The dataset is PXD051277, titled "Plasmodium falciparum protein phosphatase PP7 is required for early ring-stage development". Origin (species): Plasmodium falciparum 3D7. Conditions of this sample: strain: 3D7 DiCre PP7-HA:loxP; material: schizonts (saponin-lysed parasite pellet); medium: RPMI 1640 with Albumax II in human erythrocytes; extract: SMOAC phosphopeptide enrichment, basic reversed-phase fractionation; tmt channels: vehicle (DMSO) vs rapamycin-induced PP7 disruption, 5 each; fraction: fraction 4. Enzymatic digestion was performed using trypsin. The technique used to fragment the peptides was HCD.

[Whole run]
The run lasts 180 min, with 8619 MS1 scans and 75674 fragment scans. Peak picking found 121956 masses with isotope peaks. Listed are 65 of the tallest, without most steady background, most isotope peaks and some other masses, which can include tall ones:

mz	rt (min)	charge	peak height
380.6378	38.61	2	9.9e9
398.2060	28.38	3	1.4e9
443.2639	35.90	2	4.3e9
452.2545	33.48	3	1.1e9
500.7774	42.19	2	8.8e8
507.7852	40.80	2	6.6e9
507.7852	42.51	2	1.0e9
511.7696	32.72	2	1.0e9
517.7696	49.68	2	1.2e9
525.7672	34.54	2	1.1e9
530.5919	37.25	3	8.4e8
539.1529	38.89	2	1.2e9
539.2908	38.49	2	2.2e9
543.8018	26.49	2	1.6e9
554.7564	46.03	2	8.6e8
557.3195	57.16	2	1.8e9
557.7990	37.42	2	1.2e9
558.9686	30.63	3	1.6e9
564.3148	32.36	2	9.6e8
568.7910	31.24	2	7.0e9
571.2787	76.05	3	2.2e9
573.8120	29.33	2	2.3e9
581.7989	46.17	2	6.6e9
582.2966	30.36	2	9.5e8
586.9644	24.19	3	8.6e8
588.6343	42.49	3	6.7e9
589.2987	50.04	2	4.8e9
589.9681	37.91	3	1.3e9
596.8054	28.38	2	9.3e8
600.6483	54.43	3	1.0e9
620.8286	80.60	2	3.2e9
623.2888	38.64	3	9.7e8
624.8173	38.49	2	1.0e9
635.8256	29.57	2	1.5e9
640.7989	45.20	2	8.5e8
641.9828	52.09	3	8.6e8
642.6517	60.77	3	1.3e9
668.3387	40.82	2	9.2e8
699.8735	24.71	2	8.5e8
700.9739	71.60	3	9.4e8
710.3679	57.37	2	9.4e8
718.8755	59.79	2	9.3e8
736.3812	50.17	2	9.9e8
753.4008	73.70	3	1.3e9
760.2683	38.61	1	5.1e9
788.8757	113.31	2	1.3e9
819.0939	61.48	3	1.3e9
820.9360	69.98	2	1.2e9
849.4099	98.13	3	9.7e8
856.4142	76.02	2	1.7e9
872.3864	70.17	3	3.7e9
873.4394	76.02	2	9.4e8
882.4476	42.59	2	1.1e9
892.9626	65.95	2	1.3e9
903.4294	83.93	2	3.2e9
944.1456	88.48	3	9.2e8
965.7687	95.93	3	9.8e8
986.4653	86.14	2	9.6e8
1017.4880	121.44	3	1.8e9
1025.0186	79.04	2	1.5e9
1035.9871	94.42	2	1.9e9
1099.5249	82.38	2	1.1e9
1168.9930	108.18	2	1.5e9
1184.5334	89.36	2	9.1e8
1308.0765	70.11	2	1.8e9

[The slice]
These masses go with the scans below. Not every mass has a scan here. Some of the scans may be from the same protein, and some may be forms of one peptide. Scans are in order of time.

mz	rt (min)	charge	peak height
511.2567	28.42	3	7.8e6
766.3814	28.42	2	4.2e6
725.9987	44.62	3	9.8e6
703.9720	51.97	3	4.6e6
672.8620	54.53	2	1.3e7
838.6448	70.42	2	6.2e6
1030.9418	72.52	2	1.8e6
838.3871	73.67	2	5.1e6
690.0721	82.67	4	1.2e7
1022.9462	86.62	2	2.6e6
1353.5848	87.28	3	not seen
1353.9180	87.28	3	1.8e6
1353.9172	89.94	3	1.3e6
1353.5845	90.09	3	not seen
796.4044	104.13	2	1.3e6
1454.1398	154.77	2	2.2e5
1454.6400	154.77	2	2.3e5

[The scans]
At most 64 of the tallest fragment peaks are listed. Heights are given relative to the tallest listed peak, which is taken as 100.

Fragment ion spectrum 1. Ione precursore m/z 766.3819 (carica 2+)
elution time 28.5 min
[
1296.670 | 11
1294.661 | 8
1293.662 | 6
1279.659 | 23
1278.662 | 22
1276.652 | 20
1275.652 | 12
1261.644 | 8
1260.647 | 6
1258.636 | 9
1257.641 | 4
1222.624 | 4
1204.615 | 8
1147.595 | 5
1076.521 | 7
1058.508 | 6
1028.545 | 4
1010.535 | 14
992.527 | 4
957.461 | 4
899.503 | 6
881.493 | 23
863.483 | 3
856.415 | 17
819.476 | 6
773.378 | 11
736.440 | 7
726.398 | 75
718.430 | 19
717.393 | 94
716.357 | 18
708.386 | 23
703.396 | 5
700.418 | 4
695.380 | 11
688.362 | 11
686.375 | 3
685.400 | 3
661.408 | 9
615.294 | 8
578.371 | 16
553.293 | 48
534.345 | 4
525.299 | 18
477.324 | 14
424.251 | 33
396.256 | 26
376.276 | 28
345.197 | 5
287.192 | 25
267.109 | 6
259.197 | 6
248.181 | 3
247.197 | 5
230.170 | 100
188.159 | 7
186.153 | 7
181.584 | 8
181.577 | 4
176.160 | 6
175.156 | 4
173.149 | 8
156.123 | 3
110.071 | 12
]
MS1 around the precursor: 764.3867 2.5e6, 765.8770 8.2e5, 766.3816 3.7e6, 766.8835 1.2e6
Top candidate: (tmt)-GHEYGT(ph)TTK(tmt)
Assignment confidence: confident
Annotated peaks:
230.17 tag ion
717.39 precursor-H3PO4²⁺
553.29 b3
424.25 b2
376.28 y1
396.26 a2
287.19 b1
881.49 y6-H3PO4
718.43 y5-H3PO4
716.36 b4
525.30 a3
856.42 b6-H3PO4
578.37 y3
1010.54 y7-H3PO4
477.32 y2
110.07 imm(H)
773.38 b5
688.36 a4
661.41 y4-H3PO4
1058.51 b8-H3PO4
267.11 HE internal
259.20 a1
1147.60 y8-H3PO4
957.46 b7-H3PO4

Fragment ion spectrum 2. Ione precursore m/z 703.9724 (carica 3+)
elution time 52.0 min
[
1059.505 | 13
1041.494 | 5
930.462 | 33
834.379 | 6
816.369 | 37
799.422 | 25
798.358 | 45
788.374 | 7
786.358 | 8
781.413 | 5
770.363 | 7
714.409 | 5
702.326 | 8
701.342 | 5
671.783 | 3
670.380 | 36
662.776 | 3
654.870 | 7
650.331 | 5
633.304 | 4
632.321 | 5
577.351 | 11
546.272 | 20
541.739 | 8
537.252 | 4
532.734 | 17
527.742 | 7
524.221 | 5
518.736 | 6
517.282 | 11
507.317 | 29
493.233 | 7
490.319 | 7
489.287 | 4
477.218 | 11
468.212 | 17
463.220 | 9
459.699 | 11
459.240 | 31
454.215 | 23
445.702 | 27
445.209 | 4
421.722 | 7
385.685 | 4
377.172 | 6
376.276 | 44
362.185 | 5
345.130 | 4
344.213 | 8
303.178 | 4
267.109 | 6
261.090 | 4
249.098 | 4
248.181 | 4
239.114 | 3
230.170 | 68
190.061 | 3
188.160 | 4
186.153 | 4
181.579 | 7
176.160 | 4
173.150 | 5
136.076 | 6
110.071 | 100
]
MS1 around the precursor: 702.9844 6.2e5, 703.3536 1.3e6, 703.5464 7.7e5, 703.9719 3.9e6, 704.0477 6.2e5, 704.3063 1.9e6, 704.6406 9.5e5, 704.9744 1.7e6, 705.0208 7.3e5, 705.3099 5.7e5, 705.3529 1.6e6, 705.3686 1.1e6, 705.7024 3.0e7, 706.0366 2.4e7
Top candidate: (tmt)-NDSSS(ph)NHEMEYMK(tmt)
Assignment confidence: probable
Annotated peaks:
110.07 imm(H)
230.17 tag ion
376.28 y1
816.37 b6-H3PO4
670.38 y3
930.46 y5
459.24 b2
507.32 y2
799.42 y4
546.27 b3
1059.51 y6
477.22 b7-H3PO4²⁺
541.74 b8-H3PO4²⁺
702.33 b5-H3PO4
344.21 b1
136.08 imm(Y)
267.11 HE internal
1041.49 y6-H2O
781.41 y4-H2O
633.30 b4
249.10 HE-H2O internal
261.09 EM internal
671.78 b10-H3PO4²⁺
239.11 HE-CO internal

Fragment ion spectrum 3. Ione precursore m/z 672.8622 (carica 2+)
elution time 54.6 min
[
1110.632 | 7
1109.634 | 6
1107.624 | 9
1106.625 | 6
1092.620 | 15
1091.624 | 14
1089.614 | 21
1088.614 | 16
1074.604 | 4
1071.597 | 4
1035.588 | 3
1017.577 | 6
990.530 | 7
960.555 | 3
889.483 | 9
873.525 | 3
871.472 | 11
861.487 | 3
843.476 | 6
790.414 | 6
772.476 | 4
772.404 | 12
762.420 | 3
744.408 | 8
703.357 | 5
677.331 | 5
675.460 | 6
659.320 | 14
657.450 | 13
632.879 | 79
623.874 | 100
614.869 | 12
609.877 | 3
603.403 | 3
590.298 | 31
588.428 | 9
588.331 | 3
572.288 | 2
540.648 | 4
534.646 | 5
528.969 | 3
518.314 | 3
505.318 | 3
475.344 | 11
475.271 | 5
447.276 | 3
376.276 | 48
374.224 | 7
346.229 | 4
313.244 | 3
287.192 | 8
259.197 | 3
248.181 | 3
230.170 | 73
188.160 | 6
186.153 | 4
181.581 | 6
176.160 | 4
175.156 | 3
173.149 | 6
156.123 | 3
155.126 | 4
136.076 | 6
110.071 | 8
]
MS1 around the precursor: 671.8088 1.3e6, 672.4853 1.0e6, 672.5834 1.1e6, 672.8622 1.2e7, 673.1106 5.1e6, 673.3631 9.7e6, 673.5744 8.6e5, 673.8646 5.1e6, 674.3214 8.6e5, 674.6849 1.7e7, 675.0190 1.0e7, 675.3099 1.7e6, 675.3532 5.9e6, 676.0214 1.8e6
Top candidate: (tmt)-GSTDS(ph)LVK(tmt)
Assignment confidence: confident
Annotated peaks:
623.87 precursor-H3PO4²⁺
230.17 tag ion
376.28 y1
590.30 b4
659.32 b5-H3PO4
657.45 y4-H3PO4
772.40 b6-H3PO4
871.47 b7-H3PO4
475.34 y2
588.43 y3
287.19 b1
374.22 b2
475.27 b3
772.48 y5-H3PO4
346.23 a2
873.53 y6-H3PO4
960.56 y7-H3PO4
447.28 a3
259.20 a1
572.29 b4-H2O

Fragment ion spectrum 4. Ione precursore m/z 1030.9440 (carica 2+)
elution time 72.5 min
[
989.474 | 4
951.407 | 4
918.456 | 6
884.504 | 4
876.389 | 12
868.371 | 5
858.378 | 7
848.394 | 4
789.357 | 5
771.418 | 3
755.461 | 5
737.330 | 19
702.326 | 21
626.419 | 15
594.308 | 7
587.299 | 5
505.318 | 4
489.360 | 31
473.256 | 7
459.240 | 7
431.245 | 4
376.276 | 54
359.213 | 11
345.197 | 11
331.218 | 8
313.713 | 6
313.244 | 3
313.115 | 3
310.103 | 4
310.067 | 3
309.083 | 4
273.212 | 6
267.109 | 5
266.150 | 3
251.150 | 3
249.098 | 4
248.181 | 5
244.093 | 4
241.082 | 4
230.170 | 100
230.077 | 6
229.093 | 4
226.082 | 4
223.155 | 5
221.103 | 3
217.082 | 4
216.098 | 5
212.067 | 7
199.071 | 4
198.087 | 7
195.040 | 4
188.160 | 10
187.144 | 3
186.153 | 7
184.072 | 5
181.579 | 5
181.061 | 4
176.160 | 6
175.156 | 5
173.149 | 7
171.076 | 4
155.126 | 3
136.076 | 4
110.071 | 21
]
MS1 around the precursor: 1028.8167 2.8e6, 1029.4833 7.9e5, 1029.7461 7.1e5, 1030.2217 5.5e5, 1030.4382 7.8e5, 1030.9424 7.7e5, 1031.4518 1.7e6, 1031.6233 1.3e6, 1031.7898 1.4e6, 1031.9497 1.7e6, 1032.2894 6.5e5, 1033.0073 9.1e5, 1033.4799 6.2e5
Top candidate: (tmt)-DNYDMM(ox)INS(ph)M(ox)EK(tmt)
Assignment confidence: probable
Close rivals: (tmt)-DNYDM(ox)M(ox)INS(ph)MEK(tmt) - unlikely
The doubt is over which residue is modified.
Annotated peaks, assuming the first:
230.17 tag ion
376.28 y1
737.33 b4
345.20 b1
594.31 a3
459.24 b2
868.37 b5
136.08 imm(Y)
431.25 a2
951.41 b6-CH4SO
505.32 y2

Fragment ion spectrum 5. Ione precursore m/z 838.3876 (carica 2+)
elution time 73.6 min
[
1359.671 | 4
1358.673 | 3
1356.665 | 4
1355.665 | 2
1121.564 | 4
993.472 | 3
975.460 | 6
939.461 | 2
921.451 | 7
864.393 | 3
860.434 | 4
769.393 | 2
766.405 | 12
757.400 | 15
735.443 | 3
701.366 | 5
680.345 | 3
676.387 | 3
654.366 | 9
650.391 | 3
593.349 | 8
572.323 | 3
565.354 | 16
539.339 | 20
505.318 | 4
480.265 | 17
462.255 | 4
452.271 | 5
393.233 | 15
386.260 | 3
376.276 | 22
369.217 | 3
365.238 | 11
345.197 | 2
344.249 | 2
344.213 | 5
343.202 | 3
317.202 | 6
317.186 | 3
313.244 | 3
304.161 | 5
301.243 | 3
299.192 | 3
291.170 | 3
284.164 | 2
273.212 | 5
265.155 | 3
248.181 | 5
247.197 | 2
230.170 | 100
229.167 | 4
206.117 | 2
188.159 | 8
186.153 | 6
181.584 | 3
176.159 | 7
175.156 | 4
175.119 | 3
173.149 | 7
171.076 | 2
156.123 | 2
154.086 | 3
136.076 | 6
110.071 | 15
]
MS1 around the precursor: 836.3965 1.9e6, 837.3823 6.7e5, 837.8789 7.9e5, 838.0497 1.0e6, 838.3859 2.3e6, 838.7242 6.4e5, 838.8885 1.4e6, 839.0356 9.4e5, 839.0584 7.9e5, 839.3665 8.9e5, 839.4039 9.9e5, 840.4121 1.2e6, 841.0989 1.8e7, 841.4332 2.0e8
Top candidate: (tmt)-YSIM(ox)S(ph)DDYK(tmt)
Assignment confidence: confident
Annotated peaks:
230.17 tag ion
376.28 y1
539.34 y2
480.27 b2
565.35 a3
393.23 b1
365.24 a1
654.37 y3
593.35 b3
136.08 imm(Y)
452.27 a2
462.26 b2-H2O
676.39 b4-CH4SO
769.39 y4

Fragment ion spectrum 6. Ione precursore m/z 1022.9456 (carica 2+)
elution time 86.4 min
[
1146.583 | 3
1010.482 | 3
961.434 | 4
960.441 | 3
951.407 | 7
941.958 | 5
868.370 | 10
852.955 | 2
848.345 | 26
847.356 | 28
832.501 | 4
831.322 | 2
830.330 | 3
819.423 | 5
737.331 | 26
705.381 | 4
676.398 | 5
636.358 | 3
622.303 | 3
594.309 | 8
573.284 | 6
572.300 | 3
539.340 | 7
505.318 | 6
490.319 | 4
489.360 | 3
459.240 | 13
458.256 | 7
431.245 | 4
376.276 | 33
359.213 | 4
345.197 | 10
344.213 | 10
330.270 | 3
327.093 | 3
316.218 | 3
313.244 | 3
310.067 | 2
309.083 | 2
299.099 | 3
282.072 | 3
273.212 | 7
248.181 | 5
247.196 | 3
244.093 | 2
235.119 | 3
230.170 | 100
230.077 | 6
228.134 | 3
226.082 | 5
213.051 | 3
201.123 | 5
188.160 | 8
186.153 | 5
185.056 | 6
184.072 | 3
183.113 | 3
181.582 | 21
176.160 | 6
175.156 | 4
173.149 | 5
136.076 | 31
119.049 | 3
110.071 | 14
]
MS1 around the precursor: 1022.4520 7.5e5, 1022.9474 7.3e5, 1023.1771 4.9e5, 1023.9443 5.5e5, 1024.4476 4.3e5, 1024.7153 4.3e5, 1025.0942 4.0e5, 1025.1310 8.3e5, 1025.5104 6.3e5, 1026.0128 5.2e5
Compared with scan 4, this peptide measures about 16.00 Da lighter. Recurring here: scan 4's b1, b2, b4, b5, y1 and y2.
Top candidate: (tmt)-DNYDMM(ox)INS(ph)MEK(tmt)
Assignment confidence: probable
Annotated peaks:
230.17 tag ion
376.28 y1
136.08 imm(Y)
737.33 b4
459.24 b2
345.20 b1
868.37 b5
594.31 a3
951.41 b6-CH4SO
505.32 y2
819.42 y5-H3PO4
705.38 y4-H3PO4
431.25 a2
636.36 y3
622.30 b3

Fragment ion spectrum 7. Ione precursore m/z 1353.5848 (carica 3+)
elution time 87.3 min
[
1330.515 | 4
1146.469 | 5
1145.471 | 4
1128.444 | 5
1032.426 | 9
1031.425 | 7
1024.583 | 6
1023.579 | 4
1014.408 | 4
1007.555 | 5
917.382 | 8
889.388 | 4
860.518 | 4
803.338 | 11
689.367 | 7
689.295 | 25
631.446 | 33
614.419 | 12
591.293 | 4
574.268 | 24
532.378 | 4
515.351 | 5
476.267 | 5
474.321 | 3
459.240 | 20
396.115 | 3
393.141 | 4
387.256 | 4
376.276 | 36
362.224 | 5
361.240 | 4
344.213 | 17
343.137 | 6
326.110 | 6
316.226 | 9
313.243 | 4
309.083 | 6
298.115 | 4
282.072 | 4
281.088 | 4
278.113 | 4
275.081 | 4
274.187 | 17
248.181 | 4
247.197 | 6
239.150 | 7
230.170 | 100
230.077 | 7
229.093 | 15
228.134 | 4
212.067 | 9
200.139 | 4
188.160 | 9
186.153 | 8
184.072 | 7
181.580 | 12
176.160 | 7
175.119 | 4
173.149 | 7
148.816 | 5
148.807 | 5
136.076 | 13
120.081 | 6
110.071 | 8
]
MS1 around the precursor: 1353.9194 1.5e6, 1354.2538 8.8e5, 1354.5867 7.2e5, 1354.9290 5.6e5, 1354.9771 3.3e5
Top candidate: (tmt)-NDDDNNNNSDNNFC(cam)NNNIY(ph)NNNIYNDVRK(tmt)
Assignment confidence: possible
Close rivals: (tmt)-NDDDNNNNS(ph)DNNFC(cam)NNNIYNNNIYNDVRK(tmt) - possible
The doubt is over which residue is modified.
Annotated peaks, assuming the first:
230.17 tag ion
376.28 y1
631.45 y3
689.30 b4
574.27 b3
459.24 b2
344.21 b1
229.09 NN internal
136.08 imm(Y)
614.42 y3-NH3
803.34 b5
1032.43 b7 13C
316.23 y3²⁺
917.38 b6
1031.43 b7
230.08 DN internal
120.08 imm(F)
343.14 NNN internal
1146.47 b8 13C
515.35 y2-NH3
1128.44 b8-NH3
200.14 NI-CO internal
1145.47 b8
532.38 y2
278.11 YN internal
393.14 YND internal
889.39 a6
275.08 C(cam)N internal
860.52 y5
228.13 NI internal
1023.58 y6

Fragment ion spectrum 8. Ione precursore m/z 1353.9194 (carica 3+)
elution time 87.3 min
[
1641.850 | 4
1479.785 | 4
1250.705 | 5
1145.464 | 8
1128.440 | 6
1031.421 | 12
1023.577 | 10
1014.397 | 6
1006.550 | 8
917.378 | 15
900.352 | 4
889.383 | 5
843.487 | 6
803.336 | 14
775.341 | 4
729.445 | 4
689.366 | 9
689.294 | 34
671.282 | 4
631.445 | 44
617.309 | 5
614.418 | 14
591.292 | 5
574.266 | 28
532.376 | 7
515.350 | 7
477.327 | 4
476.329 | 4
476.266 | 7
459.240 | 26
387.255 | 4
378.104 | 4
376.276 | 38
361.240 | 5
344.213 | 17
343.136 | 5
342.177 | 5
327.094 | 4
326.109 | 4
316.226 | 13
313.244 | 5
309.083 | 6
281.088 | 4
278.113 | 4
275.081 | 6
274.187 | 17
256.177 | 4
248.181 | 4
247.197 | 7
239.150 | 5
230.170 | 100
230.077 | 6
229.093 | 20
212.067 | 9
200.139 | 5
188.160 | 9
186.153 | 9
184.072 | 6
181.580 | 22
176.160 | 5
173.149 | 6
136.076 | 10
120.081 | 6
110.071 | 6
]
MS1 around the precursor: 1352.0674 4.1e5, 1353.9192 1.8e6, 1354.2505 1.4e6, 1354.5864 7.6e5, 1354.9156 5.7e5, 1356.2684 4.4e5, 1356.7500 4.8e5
Top candidate: (tmt)-NDDDNNNNS(ph)DNNFC(cam)NNNIYNNNIYNDVRK(tmt) isolated at M+1
Assignment confidence: probable
Annotated peaks:
230.17 tag ion
631.45 y3
376.28 y1
689.29 b4
574.27 b3
459.24 b2
229.09 NN internal
344.21 b1
917.38 b6
803.34 b5
614.42 y3-NH3
316.23 y3²⁺
1031.42 b7
136.08 imm(Y)
1023.58 y6
1145.46 b8
1006.55 y6-NH3
532.38 y2
515.35 y2-NH3
230.08 DN internal
1128.44 b8-NH3
275.08 C(cam)N internal
120.08 imm(F)
1014.40 b7-NH3
843.49 y5-NH3
889.38 a6
343.14 NNN internal
1250.71 y8
342.18 NNI internal
900.35 b6-NH3
671.28 b4-H2O
256.18 VR internal
729.45 y4-NH3
278.11 YN internal
775.34 a5
1641.85 y11

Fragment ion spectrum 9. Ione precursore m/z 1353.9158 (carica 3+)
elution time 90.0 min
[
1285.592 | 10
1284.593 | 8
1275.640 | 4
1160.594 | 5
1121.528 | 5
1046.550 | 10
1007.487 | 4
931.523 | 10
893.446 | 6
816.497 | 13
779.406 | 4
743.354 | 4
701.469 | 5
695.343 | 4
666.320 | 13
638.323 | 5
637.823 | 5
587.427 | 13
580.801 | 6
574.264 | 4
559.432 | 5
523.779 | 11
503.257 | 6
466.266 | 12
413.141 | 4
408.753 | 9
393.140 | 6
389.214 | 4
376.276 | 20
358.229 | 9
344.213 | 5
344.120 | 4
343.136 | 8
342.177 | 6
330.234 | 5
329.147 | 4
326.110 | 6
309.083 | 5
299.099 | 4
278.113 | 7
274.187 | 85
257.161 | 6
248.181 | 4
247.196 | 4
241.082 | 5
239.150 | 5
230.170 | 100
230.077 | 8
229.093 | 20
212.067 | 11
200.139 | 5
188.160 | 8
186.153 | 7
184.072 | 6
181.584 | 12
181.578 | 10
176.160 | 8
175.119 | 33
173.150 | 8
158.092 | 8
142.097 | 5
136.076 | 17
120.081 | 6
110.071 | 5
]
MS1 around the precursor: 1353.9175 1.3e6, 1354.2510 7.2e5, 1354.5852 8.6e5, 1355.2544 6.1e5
Top candidate: (tmt)-K(tmt)NDDDNNNNS(ph)DNNFC(cam)NNNIYNNNIYNDVR isolated at M+1
Assignment confidence: likely
Close rivals: (tmt)-K(tmt)NDDDNNN(deam)NS(ph)DNNFC(cam)NNNIYNNNIYNDVR - unlikely
A deamidated peptide is hard to tell from a heavier isotope of the unmodified one.
Annotated peaks, assuming the first:
230.17 tag ion
274.19 y2
175.12 y1
229.09 NN internal
136.08 imm(Y)
816.50 b3
666.32 y5
587.43 b1
466.27 b4²⁺
523.78 b5²⁺
1285.59 y10 13C
931.52 b4
1046.55 b5
408.75 b3²⁺
1284.59 y10
343.14 NNN internal
230.08 ND internal
158.09 y1-NH3
278.11 YN internal
393.14 YND internal
120.08 imm(F)
257.16 y2-NH3
342.18 NNI internal
893.45 y7
503.26 y4
580.80 b6²⁺
559.43 a1
1160.59 b6
638.32 b7²⁺ 13C
637.82 b7²⁺
701.47 b2
1121.53 y9
1007.49 y8
779.41 y6
389.21 y3
743.35 b9-NH3²⁺
329.15 NDV internal
344.12 DNN internal

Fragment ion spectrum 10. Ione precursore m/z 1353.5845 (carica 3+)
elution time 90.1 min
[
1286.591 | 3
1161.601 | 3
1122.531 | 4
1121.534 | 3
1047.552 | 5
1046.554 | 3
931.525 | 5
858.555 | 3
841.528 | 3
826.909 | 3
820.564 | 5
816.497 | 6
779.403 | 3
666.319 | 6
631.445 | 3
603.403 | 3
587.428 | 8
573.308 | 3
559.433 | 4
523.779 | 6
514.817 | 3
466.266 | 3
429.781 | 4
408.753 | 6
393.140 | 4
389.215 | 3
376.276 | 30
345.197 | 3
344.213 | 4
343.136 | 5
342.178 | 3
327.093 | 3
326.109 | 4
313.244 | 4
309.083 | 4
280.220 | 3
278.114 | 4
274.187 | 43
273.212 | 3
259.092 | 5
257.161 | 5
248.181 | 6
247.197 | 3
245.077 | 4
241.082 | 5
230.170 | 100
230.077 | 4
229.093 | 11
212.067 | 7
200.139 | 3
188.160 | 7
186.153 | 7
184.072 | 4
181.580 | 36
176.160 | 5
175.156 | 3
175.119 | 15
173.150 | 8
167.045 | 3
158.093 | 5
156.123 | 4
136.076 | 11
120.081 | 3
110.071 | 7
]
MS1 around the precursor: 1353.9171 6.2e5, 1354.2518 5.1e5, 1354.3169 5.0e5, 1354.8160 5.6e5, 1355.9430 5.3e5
Top candidate: (tmt)-K(tmt)NDDDNNNNS(ph)DNNFC(cam)NNNIYNNNIYNDVR
Assignment confidence: possible
Close rivals: (tmt)-K(tmt)NDDDNNNNSDNNFC(cam)NNNIY(ph)NNNIYNDVR - unlikely
The doubt is over which residue is modified.
Annotated peaks, assuming the first:
230.17 tag ion
274.19 y2
175.12 y1
136.08 imm(Y)
587.43 b1
408.75 b3²⁺
816.50 b3
666.32 y5
523.78 b5²⁺
931.53 b4
158.09 y1-NH3
257.16 y2-NH3
343.14 NNN internal
559.43 a1
393.14 YND internal
1122.53 y9 13C
779.40 y6
389.22 y3
342.18 NNI internal
1121.53 y9
120.08 imm(F)
1046.55 b5
466.27 b4²⁺

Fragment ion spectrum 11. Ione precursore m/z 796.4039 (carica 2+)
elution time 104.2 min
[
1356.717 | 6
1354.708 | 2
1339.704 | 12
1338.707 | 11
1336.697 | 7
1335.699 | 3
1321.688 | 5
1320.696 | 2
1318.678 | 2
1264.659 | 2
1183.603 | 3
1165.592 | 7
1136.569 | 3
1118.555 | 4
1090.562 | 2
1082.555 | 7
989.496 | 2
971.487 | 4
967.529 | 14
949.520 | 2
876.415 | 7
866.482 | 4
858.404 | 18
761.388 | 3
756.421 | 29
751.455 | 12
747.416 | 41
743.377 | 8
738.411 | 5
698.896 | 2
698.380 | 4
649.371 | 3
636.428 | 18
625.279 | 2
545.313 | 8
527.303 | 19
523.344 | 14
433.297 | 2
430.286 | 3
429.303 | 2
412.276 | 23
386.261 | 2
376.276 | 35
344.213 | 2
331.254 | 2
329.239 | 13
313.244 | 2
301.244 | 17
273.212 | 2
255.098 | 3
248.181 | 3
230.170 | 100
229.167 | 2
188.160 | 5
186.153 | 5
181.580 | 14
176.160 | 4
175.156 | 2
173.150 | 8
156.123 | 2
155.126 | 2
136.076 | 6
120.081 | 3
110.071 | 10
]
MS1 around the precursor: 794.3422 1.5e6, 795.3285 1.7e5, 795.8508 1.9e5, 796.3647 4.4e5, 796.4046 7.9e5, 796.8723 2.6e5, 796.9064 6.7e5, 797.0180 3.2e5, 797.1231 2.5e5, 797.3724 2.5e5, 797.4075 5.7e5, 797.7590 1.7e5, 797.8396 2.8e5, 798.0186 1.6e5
Top candidate: (tmt)-VT(ph)DTDDLFK(tmt)
Assignment confidence: confident
Annotated peaks:
230.17 tag ion
747.42 precursor-H3PO4²⁺
376.28 y1
412.28 b2-H3PO4
527.30 b3-H3PO4
636.43 y3
858.40 b6-H3PO4
301.24 a1
967.53 y6
523.34 y2
329.24 b1
751.46 y4
743.38 b5-H3PO4
1082.56 y7
1165.59 y8-H3PO4
971.49 b7-H3PO4
1118.56 b8-H3PO4
866.48 y5
120.08 imm(F)
625.28 b3
949.52 y6-H2O

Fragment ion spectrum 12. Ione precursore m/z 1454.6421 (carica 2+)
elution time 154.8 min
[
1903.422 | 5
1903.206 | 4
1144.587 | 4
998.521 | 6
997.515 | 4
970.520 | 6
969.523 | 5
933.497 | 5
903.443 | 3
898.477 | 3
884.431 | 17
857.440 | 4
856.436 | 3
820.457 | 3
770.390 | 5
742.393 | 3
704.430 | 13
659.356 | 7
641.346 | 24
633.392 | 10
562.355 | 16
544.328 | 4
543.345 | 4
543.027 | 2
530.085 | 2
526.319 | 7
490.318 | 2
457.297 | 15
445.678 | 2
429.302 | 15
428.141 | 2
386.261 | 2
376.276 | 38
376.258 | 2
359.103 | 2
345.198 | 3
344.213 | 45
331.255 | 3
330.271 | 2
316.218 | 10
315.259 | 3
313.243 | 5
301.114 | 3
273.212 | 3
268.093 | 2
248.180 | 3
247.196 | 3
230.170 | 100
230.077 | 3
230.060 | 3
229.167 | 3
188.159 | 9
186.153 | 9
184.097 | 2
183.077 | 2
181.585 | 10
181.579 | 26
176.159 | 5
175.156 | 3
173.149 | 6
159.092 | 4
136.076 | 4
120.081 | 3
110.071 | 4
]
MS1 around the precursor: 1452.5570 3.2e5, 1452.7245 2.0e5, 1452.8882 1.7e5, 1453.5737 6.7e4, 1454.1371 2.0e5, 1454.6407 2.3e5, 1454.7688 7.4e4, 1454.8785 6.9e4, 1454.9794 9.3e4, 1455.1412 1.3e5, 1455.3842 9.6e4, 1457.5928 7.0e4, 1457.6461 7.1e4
Top candidate: (tmt)-NIS(ph)DENIFYS(ph)C(cam)ELNDAAWK(tmt) isolated at M+1
Assignment confidence: likely
Close rivals: (tmt)-NIS(ph)DENIFY(ph)SC(cam)ELNDAAWK(tmt) isolated at M+1 - unlikely
The doubt is over which residue is modified.
Annotated peaks, assuming the first:
230.17 tag ion
344.21 b1
376.28 y1
641.35 b4-H3PO4
884.43 b6-H3PO4
562.36 y2
457.30 b2
429.30 a2
704.43 y4
633.39 y3
316.22 a1
526.32 b3-H3PO4
998.52 b7-H3PO4 13C
770.39 b5-H3PO4
933.50 y6
997.52 b7-H3PO4
136.08 imm(Y)
159.09 imm(W)
1144.59 b8-H3PO4
120.08 imm(F)
301.11 NDA internal
230.08 ND internal

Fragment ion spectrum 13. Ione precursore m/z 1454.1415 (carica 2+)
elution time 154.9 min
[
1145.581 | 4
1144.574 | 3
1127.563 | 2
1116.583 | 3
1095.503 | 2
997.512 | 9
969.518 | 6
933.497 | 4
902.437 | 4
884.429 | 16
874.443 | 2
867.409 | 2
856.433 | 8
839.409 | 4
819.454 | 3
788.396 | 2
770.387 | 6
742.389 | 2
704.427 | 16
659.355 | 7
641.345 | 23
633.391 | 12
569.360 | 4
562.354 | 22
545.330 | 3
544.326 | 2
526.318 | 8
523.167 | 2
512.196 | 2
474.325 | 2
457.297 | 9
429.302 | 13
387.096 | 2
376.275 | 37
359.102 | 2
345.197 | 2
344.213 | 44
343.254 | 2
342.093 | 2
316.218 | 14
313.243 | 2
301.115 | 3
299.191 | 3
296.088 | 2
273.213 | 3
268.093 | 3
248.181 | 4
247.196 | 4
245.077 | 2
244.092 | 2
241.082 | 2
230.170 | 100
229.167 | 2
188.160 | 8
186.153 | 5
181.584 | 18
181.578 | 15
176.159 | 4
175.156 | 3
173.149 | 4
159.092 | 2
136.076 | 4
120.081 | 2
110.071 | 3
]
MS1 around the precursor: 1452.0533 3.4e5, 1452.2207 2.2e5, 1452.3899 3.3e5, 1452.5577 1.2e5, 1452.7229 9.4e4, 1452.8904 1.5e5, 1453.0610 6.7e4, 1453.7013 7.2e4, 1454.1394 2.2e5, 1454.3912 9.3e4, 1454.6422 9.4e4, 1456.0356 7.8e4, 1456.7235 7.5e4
Top candidate: (tmt)-NIS(ph)DENIFYS(ph)C(cam)ELNDAAWK(tmt)
Assignment confidence: possible
Close rivals: (tmt)-NISDENIFY(ph)S(ph)C(cam)ELNDAAWK(tmt) - unlikely; (tmt)-NIS(ph)DENIFY(ph)SC(cam)ELNDAAWK(tmt) - unlikely
The doubt is over which residue is modified.
Annotated peaks, assuming the first:
230.17 tag ion
344.21 b1
376.28 y1
641.35 b4-H3PO4
562.35 y2
884.43 b6-H3PO4
704.43 y4
316.22 a1
429.30 a2
633.39 y3
457.30 b2
997.51 b7-H3PO4
526.32 b3-H3PO4
770.39 b5-H3PO4
933.50 y6
136.08 imm(Y)
819.45 y5
1144.57 b8-H3PO4
545.33 y2-NH3
301.12 NDA internal
159.09 imm(W)
244.09 EN internal
120.08 imm(F)
245.08 DE internal

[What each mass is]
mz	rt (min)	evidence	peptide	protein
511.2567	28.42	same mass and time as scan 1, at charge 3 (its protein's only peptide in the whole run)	(tmt)-GHEYGT(ph)TTK(tmt)	Adss (rests on one peptide)
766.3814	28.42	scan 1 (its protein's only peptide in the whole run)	(tmt)-GHEYGT(ph)TTK(tmt)	Adss (rests on one peptide)
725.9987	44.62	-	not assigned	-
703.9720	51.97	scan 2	(tmt)-NDSSS(ph)NHEMEYMK(tmt)	Uncharacterized protein (Q8ILJ6)
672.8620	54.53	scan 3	(tmt)-GSTDS(ph)LVK(tmt)	Uncharacterized protein (Q8ILJ6)
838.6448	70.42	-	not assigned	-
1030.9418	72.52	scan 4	(tmt)-DNYDMM(ox)INS(ph)M(ox)EK(tmt) (site uncertain)	Uncharacterized protein (Q8ILJ6)
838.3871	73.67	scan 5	(tmt)-YSIM(ox)S(ph)DDYK(tmt)	Uncharacterized protein (Q8ILJ6)
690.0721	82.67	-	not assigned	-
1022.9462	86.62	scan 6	(tmt)-DNYDMM(ox)INS(ph)MEK(tmt)	Uncharacterized protein (Q8ILJ6)
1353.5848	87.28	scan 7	(tmt)-NDDDNNNNSDNNFC(cam)NNNIY(ph)NNNIYNDVRK(tmt) (site uncertain)	Vacuolar protein sorting-associated protein 3, putative (Q8ILL4)
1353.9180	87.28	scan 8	(tmt)-NDDDNNNNS(ph)DNNFC(cam)NNNIYNNNIYNDVRK(tmt) isolated at M+1	Vacuolar protein sorting-associated protein 3, putative (Q8ILL4)
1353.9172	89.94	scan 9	(tmt)-K(tmt)NDDDNNNNS(ph)DNNFC(cam)NNNIYNNNIYNDVR isolated at M+1 (uncertain)	Vacuolar protein sorting-associated protein 3, putative (Q8ILL4), if the peptide is right
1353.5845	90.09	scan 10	(tmt)-K(tmt)NDDDNNNNS(ph)DNNFC(cam)NNNIYNNNIYNDVR (site uncertain)	Vacuolar protein sorting-associated protein 3, putative (Q8ILL4)
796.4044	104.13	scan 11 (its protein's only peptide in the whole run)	(tmt)-VT(ph)DTDDLFK(tmt)	Rifin (Q8I209) (rests on one peptide)
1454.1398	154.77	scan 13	(tmt)-NIS(ph)DENIFYS(ph)C(cam)ELNDAAWK(tmt) (site uncertain)	Uncharacterized protein (Q8ILJ6)
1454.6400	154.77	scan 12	(tmt)-NIS(ph)DENIFYS(ph)C(cam)ELNDAAWK(tmt) isolated at M+1 (site uncertain)	Uncharacterized protein (Q8ILJ6)

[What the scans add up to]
- Scans 2, 3, 4, 5, 6, 12 and 13: 5 peptides of Uncharacterized protein (PF3D7_1426800, Q8ILJ6). These scans cover residues 271-279, 461-472, 1342-1360 and 1366-1386 of its 2082 residues.
- Scans 7, 8 and 10: 2 peptides of Vacuolar protein sorting-associated protein 3, putative (PF3D7_1423800, Q8ILL4). These scans cover residues 814-843 of its 1468 residues. Scan 9 may belong here too.